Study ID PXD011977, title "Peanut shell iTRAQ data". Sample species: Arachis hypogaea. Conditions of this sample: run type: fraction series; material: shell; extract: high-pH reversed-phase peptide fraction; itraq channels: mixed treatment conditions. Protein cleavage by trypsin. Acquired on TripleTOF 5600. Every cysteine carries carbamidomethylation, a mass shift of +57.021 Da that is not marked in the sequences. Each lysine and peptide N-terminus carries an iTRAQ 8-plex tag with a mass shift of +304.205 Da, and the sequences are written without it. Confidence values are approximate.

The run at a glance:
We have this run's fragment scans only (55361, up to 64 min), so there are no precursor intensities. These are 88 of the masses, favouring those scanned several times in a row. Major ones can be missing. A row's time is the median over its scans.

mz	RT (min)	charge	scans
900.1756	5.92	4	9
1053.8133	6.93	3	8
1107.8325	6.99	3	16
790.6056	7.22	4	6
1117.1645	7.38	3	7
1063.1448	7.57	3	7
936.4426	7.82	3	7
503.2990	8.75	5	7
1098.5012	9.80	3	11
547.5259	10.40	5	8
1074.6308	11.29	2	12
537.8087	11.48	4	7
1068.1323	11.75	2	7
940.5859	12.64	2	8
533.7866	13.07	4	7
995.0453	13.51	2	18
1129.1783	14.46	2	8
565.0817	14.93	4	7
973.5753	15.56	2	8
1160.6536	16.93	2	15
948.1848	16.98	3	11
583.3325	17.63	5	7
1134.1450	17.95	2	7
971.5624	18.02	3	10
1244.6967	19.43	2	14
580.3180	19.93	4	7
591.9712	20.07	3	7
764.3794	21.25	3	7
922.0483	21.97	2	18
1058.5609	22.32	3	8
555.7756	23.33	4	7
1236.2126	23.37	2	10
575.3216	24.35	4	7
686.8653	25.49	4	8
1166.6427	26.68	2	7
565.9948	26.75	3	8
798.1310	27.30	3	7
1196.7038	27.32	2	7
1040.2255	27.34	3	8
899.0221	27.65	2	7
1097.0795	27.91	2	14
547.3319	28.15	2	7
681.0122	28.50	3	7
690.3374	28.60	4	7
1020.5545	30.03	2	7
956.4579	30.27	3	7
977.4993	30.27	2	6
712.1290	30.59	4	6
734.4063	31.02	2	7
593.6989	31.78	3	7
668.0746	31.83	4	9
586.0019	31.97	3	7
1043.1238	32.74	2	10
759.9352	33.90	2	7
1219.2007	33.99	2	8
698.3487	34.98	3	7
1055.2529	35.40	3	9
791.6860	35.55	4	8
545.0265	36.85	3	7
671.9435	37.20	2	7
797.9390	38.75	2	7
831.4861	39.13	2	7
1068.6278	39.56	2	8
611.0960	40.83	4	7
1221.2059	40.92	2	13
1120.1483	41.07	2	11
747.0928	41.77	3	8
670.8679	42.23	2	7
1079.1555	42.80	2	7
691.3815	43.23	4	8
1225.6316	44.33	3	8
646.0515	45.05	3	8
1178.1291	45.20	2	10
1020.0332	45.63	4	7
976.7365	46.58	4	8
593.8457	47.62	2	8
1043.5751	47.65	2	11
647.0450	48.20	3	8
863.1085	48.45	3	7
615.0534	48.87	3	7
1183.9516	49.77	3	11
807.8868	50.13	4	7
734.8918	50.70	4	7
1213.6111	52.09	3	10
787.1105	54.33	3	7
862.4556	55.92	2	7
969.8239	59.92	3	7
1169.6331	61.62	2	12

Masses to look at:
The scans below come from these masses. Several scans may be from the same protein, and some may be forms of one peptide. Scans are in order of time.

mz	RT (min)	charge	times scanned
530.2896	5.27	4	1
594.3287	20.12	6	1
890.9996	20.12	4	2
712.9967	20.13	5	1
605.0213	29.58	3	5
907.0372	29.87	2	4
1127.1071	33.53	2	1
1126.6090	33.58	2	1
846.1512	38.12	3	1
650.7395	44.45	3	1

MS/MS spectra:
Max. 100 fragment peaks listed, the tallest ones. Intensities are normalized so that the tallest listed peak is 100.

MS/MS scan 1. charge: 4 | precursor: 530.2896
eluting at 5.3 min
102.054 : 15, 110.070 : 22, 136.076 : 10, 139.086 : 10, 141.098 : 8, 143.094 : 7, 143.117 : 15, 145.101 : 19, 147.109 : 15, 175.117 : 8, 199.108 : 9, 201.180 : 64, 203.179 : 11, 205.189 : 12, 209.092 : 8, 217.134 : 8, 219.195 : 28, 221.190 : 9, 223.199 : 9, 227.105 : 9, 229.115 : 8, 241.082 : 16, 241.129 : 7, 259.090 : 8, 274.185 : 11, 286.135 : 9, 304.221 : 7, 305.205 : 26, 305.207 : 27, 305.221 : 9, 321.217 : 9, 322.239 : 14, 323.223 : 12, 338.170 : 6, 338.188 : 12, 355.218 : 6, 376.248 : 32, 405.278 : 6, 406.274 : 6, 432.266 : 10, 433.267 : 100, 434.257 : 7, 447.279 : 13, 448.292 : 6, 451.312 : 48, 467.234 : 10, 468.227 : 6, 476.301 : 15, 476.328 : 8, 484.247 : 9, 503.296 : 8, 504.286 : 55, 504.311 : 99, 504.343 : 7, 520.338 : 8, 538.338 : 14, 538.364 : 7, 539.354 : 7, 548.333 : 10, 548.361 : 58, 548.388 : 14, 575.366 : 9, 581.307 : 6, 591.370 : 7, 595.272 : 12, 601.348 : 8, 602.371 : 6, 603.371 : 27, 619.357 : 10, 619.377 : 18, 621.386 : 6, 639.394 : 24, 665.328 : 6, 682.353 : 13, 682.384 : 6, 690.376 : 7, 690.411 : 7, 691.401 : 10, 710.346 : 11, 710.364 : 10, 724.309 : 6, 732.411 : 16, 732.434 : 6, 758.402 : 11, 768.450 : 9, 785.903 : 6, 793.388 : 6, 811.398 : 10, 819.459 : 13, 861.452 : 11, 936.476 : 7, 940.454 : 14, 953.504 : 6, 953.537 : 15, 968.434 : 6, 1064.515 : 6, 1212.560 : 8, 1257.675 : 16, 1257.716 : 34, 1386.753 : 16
Proposed peptide: QAVEEPTREPEPK
Posterior probability: 99%
Source protein: Acetyltransferase component of pyruvate dehydrogenase complex (Ahy_B09g095838, A0A444XGN0)
Ion assignments: 102.05 Imm-E; 305.21 tag ion; 405.28 a_1; 433.27 b_1; 451.31 y_1; 476.30 a_2; 484.25 internal EPTR; 504.31 b_2; 548.36 y_2; 575.37 a_3; 603.37 b_3; 732.41 b_4; 758.40 y_10^2; 785.90 b_11^2; 861.45 b_5; 1257.72 y_8; 1386.75 y_9

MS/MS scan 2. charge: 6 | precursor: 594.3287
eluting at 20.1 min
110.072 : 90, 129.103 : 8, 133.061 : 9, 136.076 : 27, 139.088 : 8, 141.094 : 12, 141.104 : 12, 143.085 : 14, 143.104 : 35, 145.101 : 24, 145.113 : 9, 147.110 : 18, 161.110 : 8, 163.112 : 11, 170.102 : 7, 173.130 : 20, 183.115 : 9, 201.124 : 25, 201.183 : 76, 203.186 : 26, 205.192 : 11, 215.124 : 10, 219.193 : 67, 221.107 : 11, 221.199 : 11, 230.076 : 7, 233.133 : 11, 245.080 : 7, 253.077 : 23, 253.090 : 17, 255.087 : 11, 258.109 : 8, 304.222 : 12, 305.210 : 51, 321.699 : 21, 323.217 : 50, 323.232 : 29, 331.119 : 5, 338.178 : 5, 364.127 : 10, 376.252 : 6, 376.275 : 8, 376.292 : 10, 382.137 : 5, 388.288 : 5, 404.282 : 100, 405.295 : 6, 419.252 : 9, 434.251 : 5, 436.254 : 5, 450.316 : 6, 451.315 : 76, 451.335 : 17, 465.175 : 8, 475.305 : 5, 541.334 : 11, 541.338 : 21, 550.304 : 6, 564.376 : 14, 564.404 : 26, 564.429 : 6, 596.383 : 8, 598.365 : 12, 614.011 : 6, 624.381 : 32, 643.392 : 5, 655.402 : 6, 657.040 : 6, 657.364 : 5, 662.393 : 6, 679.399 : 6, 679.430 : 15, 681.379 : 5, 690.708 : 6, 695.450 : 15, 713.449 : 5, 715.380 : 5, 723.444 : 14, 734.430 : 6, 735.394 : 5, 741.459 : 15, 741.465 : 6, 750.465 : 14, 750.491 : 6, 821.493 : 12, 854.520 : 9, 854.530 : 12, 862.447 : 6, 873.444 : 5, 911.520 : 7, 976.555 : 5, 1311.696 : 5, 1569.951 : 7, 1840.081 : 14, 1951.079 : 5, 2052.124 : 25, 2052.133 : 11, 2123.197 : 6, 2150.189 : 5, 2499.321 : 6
Proposed peptide: VHTVLIATQHDETVTNDKIASDLK
Posterior probability: 90%
Source protein: S-adenosylmethionine synthase (Ahy_A04g018853, A0A445DEQ4)
Ion assignments: 110.07 Imm-H; 321.70 b_3^2; 364.13 internal HDE-18; 376.29 a_1; 382.14 internal HDE; 404.28 b_1; 419.25 y_5^2; 451.32 y_1; 475.31 b_6-18^2; 541.34 b_2; 550.30 b_12^3; 564.40 y_2; 624.38 b_3-18; 662.39 y_3-17; 679.43 y_3; 681.38 y_13^3; 723.44 b_4-18; 741.46 b_4; 854.53 b_5

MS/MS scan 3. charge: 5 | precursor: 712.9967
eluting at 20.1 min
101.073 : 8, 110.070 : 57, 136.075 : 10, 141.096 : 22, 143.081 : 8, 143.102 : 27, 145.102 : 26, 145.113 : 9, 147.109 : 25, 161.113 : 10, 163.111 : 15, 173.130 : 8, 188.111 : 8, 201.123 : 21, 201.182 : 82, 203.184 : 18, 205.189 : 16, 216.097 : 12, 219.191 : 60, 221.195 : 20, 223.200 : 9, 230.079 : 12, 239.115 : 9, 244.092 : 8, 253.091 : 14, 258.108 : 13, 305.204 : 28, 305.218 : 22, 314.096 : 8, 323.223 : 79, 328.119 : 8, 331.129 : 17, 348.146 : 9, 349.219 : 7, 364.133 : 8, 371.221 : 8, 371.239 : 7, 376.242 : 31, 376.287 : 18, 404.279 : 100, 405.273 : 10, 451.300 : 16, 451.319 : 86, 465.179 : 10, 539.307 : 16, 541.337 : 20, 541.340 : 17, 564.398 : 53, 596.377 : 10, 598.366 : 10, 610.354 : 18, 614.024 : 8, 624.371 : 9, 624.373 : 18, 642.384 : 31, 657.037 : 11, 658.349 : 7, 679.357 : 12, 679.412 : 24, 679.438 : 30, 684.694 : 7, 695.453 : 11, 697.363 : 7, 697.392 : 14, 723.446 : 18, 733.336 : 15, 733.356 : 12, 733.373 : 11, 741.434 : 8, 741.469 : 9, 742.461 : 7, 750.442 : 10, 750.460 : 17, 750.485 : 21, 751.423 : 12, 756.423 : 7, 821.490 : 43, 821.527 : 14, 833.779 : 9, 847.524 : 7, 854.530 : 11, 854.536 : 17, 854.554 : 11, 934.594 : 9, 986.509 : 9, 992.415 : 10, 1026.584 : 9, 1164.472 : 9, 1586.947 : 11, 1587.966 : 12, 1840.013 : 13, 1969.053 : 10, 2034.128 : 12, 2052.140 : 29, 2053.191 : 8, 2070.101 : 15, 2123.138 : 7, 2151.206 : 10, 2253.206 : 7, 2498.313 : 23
Same neutral mass as scan 2, at another charge and at about the same time. Recurring here: that scan's b_1, b_2, b_4, b_5, y_1, y_2 and y_3.
Proposed peptide: VHTVLIATQHDETVTNDKIASDLK
Posterior probability: 90%
Source protein: S-adenosylmethionine synthase (Ahy_A04g018853, A0A445DEQ4)
Ion assignments: 110.07 Imm-H; 371.24 b_4^2; 376.29 a_1; 404.28 b_1; 451.32 y_1; 541.34 b_2; 564.40 y_2; 624.37 b_3-18; 642.38 b_3; 679.44 y_3; 723.45 b_4-18; 741.47 b_4; 751.42 b_11-18^2; 854.54 b_5

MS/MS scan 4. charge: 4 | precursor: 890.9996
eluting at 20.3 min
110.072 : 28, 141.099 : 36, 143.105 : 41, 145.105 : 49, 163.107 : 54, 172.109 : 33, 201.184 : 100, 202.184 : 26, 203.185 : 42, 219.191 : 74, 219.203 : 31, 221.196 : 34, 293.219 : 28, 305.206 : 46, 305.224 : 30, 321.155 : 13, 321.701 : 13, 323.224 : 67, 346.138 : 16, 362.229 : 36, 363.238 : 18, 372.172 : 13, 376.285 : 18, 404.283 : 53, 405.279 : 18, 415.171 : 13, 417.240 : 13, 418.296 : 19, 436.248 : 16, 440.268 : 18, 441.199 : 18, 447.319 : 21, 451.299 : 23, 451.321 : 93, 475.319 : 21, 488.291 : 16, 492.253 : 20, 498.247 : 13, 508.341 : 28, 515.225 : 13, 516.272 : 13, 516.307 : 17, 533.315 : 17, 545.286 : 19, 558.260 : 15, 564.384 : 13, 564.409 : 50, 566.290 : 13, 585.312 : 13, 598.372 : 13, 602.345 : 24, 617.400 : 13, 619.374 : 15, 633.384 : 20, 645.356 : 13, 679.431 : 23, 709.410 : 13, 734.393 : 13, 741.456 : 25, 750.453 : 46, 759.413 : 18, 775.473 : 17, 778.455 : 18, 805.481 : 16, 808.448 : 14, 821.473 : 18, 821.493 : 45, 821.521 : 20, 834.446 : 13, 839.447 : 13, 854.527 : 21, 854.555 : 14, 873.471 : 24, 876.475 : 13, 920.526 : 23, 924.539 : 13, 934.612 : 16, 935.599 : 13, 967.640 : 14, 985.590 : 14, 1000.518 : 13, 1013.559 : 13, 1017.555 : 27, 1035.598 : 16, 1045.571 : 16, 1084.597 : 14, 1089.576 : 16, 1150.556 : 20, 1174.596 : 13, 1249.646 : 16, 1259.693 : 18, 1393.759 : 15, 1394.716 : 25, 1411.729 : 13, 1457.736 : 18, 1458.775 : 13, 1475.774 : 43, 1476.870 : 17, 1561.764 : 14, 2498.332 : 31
Same neutral mass as scan 3, in a different charge state and at about the same time. Shared peaks include that scan's b_1, b_4, b_5, y_1, y_2 and y_3.
Proposed peptide: VHTVLIATQHDETVTNDKIASDLK
Posterior probability: 90%
Source protein: S-adenosylmethionine synthase (Ahy_A04g018853, A0A445DEQ4)
Ion assignments: 110.07 Imm-H; 321.70 b_3^2; 362.23 b_4-18^2; 376.29 a_1; 404.28 b_1; 451.32 y_1; 475.32 b_6-18^2; 564.41 y_2; 679.43 y_3; 741.46 b_4; 854.53 b_5; 967.64 b_6

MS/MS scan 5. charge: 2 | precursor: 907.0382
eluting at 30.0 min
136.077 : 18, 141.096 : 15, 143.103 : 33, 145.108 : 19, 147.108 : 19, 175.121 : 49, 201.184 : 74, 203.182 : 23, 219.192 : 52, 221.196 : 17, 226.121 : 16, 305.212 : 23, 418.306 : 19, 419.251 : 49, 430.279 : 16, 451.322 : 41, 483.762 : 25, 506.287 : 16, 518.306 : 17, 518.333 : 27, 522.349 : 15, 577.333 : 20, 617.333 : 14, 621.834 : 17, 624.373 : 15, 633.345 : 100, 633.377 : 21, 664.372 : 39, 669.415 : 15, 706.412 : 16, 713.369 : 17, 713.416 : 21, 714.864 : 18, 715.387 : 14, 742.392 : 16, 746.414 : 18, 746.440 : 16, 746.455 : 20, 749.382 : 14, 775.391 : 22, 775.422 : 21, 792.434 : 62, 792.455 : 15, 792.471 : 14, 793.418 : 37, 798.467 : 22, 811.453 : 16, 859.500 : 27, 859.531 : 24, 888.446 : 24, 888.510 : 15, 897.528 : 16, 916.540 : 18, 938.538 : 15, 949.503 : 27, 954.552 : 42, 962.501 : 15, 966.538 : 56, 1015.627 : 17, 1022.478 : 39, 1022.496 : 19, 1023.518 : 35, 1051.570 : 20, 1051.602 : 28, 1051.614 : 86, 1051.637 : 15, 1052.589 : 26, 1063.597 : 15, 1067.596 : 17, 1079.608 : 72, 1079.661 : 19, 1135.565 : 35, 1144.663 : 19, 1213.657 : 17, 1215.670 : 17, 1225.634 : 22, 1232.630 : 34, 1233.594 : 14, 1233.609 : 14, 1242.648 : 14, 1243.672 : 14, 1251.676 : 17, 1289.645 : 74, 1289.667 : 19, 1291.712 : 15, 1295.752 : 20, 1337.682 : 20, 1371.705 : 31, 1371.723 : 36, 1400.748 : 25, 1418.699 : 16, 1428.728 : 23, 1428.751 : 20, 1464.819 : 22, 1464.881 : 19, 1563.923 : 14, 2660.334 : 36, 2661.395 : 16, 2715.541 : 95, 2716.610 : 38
Proposed peptide: NVDILGVEFAK
Posterior probability: 50%
Could also be: NVDIIGVEFAK (50%)
The sequence fits with Ile and with Leu.
Source protein: Lysophospholipid acyltransferase (Ahy_A01g002624, A0A445ER90)
Ion assignments (top candidate): 305.21 tag ion; 419.25 b_1; 451.32 y_1; 518.33 b_2; 522.35 y_2; 633.35 b_3; 669.42 y_3; 746.44 b_4; 798.47 y_4; 859.53 b_5; 897.53 y_5; 916.54 b_6; 954.55 y_6; 1015.63 b_7; 1144.66 b_8; 1291.71 b_9; 1295.75 y_9

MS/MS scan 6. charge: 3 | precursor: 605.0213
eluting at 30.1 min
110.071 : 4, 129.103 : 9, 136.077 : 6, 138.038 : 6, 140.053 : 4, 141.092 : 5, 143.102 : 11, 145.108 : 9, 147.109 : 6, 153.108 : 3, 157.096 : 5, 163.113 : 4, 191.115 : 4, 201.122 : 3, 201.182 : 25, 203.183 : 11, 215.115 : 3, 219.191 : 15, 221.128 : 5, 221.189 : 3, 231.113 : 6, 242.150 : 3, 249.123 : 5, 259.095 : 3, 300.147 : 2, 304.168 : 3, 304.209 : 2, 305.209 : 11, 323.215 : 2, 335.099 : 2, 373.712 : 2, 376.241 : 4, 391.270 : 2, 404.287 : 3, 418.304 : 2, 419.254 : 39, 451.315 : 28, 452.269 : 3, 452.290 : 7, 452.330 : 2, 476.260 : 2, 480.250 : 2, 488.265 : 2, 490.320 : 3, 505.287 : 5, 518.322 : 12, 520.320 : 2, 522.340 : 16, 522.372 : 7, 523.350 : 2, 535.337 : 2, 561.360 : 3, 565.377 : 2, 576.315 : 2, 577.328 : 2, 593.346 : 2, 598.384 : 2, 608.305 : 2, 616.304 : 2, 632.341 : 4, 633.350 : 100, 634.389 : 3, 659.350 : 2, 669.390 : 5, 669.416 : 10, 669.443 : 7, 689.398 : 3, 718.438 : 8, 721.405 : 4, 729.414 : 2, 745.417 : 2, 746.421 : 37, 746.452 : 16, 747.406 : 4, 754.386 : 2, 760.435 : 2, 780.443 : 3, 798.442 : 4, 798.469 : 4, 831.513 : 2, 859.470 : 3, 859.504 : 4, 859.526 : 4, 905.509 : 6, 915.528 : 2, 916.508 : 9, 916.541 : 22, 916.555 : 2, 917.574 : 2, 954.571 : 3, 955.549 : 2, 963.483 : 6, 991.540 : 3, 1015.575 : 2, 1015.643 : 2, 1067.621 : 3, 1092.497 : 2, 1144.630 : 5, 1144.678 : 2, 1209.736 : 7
Proposed peptide: NVDILGVEFAK
Posterior probability: 50%
Could also be: NVDIIGVEFAK (50%)
The sequence fits with Ile and with Leu.
Source protein: Lysophospholipid acyltransferase (Ahy_A01g002624, A0A445ER90)
Ion assignments (top candidate): 129.10 internal GV-28; 157.10 internal GV; 305.21 tag ion; 419.25 b_1; 451.32 y_1; 490.32 a_2; 518.32 b_2; 633.35 b_3; 669.42 y_3; 689.40 y_10-17^2; 718.44 a_4; 729.41 b_4-17; 746.42 b_4; 780.44 y_4-18; 798.47 y_4; 859.53 b_5; 916.54 b_6; 954.57 y_6; 1067.62 y_7; 1144.63 b_8

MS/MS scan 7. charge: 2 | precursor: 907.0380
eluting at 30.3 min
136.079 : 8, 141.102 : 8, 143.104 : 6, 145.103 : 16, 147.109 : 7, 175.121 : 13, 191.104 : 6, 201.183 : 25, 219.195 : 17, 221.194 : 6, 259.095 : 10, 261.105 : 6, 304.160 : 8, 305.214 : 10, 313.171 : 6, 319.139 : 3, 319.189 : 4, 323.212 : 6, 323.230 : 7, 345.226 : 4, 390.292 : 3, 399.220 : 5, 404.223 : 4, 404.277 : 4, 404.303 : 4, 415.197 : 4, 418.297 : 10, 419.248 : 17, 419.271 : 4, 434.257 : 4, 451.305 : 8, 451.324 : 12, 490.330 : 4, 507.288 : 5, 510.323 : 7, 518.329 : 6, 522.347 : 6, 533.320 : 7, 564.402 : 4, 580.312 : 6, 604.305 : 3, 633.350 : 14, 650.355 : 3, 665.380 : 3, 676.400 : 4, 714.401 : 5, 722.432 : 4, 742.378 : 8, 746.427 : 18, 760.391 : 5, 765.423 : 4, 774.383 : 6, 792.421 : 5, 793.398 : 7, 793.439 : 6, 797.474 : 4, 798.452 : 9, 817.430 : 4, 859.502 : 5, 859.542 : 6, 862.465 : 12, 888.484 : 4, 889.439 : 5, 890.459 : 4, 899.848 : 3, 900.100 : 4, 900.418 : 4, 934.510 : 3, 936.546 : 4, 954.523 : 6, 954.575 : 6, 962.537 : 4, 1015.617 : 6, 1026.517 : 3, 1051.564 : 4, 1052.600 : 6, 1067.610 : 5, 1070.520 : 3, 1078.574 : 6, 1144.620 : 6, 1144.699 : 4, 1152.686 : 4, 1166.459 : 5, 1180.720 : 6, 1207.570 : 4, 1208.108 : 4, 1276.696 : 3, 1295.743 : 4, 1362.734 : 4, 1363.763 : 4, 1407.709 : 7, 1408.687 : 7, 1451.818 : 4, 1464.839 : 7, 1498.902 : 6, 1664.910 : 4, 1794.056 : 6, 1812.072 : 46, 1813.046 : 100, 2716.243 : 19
Proposed peptide: NVDILGVEFAK
Posterior probability: 45%
Could also be: NVDIIGVEFAK (45%)
The sequence fits with Ile and with Leu.
Source protein: Lysophospholipid acyltransferase (Ahy_A01g002624, A0A445ER90)
Ion assignments (top candidate): 305.21 tag ion; 419.25 b_1; 451.32 y_1; 490.33 a_2; 518.33 b_2; 522.35 y_2; 633.35 b_3; 746.43 b_4; 798.45 y_4; 936.55 y_6-18; 954.58 y_6; 1015.62 b_7; 1180.72 y_8; 1295.74 y_9; 1362.73 b_10

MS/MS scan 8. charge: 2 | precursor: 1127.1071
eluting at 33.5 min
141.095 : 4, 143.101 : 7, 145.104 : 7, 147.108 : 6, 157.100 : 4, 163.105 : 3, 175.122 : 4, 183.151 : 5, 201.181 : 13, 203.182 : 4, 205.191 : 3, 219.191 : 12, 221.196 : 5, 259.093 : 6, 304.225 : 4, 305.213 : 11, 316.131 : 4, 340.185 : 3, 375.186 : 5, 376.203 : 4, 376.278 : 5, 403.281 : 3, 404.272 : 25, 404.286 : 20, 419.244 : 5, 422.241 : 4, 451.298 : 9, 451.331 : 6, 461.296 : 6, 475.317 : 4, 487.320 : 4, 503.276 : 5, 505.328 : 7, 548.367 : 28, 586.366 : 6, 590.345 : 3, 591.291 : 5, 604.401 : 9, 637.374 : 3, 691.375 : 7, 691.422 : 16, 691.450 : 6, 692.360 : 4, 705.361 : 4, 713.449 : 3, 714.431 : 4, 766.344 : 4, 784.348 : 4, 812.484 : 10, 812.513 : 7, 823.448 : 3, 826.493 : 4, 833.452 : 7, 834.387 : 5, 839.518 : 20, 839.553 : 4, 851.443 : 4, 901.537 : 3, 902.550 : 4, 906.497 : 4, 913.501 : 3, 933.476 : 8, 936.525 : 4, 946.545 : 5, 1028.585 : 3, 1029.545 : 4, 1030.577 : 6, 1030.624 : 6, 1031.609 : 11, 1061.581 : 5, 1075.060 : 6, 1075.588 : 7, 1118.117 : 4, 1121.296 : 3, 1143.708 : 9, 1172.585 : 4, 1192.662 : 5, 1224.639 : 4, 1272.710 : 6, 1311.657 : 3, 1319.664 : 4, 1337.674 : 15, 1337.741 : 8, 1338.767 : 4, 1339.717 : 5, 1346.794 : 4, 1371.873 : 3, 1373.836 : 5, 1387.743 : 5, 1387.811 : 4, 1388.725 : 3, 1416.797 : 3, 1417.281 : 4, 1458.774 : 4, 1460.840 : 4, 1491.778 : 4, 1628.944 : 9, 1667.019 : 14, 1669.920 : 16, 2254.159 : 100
Proposed peptide: VATDAALDYTDVPISQIR isolated at M+1
Posterior probability: 40%
Source protein: Acetyltransferase component of pyruvate dehydrogenase complex (Ahy_B09g095838, A0A444XGN0), if the peptide is right
Ion assignments: 175.12 y_1; 305.21 tag ion; 404.29 b_1; 475.32 b_2; 548.37 a_3; 812.51 y_7; 833.45 b_6; 946.55 b_7; 1028.59 y_9; 1061.58 b_8; 1224.64 b_9

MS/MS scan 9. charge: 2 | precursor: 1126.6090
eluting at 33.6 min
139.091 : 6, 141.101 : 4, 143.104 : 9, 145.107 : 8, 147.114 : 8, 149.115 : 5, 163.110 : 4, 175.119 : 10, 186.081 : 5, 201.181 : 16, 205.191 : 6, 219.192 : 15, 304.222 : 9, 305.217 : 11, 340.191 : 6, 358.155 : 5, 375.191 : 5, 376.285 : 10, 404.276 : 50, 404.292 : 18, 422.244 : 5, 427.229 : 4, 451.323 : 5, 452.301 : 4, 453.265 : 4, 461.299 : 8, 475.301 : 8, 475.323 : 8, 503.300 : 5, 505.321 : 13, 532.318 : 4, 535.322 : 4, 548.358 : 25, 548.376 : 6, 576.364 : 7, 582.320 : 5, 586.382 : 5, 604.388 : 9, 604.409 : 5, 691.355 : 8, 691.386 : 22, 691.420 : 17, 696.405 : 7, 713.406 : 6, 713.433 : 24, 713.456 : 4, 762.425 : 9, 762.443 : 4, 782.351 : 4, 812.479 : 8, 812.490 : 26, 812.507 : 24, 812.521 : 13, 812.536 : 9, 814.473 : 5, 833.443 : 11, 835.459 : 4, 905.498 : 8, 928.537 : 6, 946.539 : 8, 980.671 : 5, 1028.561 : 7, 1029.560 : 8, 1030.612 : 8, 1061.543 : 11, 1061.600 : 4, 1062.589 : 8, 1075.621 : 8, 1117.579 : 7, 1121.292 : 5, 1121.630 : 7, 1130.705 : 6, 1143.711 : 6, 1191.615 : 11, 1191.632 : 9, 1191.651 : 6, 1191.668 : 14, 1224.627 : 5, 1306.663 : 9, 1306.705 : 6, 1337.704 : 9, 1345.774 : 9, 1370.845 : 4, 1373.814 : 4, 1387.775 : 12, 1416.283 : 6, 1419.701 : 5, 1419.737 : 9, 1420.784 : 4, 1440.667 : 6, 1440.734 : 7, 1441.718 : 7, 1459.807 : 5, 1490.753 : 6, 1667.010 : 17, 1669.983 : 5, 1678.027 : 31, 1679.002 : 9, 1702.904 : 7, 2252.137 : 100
Proposed peptide: VATDAALDYTDVPISQIR
Posterior probability: 99%
Source protein: Acetyltransferase component of pyruvate dehydrogenase complex (Ahy_B09g095838, A0A444XGN0)
Ion assignments: 175.12 y_1; 376.29 a_1; 404.28 b_1; 475.32 b_2; 503.30 y_4; 548.38 a_3; 576.36 b_3; 691.39 b_4; 696.41 y_6-17; 713.43 y_6; 762.43 b_5; 812.51 y_7; 928.54 b_7-18; 946.54 b_7; 1028.56 y_9; 1029.56 y_9 13C; 1191.63 y_10; 1224.63 b_9; 1306.66 y_11; 1419.74 y_12; 1440.73 b_11

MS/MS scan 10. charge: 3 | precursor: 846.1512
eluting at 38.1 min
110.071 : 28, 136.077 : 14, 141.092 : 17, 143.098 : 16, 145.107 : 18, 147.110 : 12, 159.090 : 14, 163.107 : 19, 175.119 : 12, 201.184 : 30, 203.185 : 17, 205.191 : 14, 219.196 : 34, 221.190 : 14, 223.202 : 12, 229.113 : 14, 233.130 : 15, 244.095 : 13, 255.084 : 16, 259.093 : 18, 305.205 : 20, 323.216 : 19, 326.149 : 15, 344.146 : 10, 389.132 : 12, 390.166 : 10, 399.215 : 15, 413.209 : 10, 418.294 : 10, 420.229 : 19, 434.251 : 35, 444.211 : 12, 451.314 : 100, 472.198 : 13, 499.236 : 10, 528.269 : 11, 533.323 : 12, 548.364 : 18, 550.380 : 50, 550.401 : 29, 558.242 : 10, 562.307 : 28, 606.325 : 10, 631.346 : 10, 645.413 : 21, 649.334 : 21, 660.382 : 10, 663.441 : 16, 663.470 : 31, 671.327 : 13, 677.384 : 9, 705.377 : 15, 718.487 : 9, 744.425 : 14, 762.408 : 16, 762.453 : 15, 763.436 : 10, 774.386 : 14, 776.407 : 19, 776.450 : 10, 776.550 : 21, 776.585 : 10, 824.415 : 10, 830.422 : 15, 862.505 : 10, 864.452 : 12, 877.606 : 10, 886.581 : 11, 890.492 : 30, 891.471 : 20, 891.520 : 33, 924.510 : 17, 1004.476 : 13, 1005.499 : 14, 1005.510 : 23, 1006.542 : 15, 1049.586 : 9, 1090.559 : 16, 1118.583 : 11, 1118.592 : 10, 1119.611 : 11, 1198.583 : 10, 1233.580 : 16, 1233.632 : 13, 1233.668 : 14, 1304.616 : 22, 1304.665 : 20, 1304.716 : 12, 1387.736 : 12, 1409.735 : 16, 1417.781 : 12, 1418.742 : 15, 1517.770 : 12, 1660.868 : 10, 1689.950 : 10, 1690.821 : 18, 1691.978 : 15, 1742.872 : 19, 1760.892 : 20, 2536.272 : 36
Proposed peptide: EQSLQDIDALNQTLIVK
Posterior probability: 99%
Source protein: XS domain-containing protein (Ahy_A03g011363, A0A445DQL1)
Ion assignments: 344.15 internal DID; 434.25 b_1; 451.31 y_1; 472.20 internal QDID; 550.38 y_2; 562.31 b_2; 631.35 b_3-18; 649.33 b_3; 663.47 y_3; 744.43 b_4-18; 776.55 y_4; 877.61 y_5; 890.49 b_5; 1005.51 b_6; 1118.59 b_7; 1233.63 b_8; 1304.67 b_9; 1742.87 b_13-18; 1760.89 b_13

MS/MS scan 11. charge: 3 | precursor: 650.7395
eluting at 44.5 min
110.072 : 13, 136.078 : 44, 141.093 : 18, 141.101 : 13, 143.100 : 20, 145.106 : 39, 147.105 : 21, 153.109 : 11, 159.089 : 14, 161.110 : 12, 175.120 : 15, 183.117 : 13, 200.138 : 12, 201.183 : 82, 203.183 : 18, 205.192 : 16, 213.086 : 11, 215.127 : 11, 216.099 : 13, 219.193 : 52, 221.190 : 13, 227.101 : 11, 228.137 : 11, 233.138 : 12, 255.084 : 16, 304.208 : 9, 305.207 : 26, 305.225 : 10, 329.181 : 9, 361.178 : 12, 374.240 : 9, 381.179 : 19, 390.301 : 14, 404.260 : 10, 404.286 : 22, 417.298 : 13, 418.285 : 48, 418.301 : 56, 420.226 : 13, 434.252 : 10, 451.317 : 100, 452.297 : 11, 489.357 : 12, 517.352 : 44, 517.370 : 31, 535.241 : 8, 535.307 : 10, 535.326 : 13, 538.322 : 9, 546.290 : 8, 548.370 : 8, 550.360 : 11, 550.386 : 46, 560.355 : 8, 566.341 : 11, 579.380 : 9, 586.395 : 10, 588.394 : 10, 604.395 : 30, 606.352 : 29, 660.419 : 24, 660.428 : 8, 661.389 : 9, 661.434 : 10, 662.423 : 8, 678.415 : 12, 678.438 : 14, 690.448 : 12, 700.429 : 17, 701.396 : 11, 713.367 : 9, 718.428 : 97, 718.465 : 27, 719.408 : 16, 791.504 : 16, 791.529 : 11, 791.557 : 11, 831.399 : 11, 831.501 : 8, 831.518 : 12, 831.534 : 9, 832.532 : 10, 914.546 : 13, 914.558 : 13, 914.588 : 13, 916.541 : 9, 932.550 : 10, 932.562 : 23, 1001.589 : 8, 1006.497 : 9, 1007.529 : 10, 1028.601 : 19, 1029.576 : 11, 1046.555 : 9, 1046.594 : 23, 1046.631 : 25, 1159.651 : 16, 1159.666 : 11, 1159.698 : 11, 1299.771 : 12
Proposed peptide: LVSNLTNIIQVK
Posterior probability: 99%
Source protein: XS domain-containing protein (Ahy_A03g011363, A0A445DQL1)
Ion assignments: 329.18 internal NLT; 390.30 a_1; 418.30 b_1; 451.32 y_1; 517.37 b_2; 550.39 y_2; 560.36 y_7^2; 586.40 b_3-18; 604.40 b_3; 678.44 y_3; 690.45 a_4; 700.43 b_4-18; 718.43 b_4; 791.53 y_4; 831.52 b_5; 914.56 b_6-18; 932.56 b_6; 1028.60 b_7-18; 1029.58 b_7-17; 1046.63 b_7; 1159.70 b_8

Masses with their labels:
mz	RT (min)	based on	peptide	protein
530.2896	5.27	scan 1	QAVEEPTREPEPK	Acetyltransferase component of pyruvate dehydrogenase complex (A0A444XGN0)
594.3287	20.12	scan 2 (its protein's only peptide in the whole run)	VHTVLIATQHDETVTNDKIASDLK	S-adenosylmethionine synthase (A0A445DEQ4) (rests on one peptide)
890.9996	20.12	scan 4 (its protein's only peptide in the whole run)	VHTVLIATQHDETVTNDKIASDLK	S-adenosylmethionine synthase (A0A445DEQ4) (rests on one peptide)
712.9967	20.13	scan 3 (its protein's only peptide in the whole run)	VHTVLIATQHDETVTNDKIASDLK	S-adenosylmethionine synthase (A0A445DEQ4) (rests on one peptide)
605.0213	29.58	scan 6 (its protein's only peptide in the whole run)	NVDILGVEFAK (I or L uncertain)	Lysophospholipid acyltransferase (A0A445ER90) (rests on one peptide)
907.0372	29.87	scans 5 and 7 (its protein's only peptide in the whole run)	NVDILGVEFAK (I or L uncertain)	Lysophospholipid acyltransferase (A0A445ER90) (rests on one peptide)
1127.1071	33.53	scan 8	VATDAALDYTDVPISQIR isolated at M+1 (only a guess)	Acetyltransferase component of pyruvate dehydrogenase complex (A0A444XGN0), if the peptide is right
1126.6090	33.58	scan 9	VATDAALDYTDVPISQIR	Acetyltransferase component of pyruvate dehydrogenase complex (A0A444XGN0)
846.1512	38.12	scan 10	EQSLQDIDALNQTLIVK	XS domain-containing protein (A0A445DQL1)
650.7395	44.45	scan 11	LVSNLTNIIQVK	XS domain-containing protein (A0A445DQL1)

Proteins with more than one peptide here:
- Scans 1 and 9: 2 peptides of Acetyltransferase component of pyruvate dehydrogenase complex (Ahy_B09g095838, A0A444XGN0). These scans cover residues 226-238 and 305-322 of its 543 residues. Scan 8 may belong here too.
- Scans 10 and 11: 2 peptides of XS domain-containing protein (Ahy_A03g011363, A0A445DQL1). These scans cover residues 256-267 and 455-471 of its 906 residues.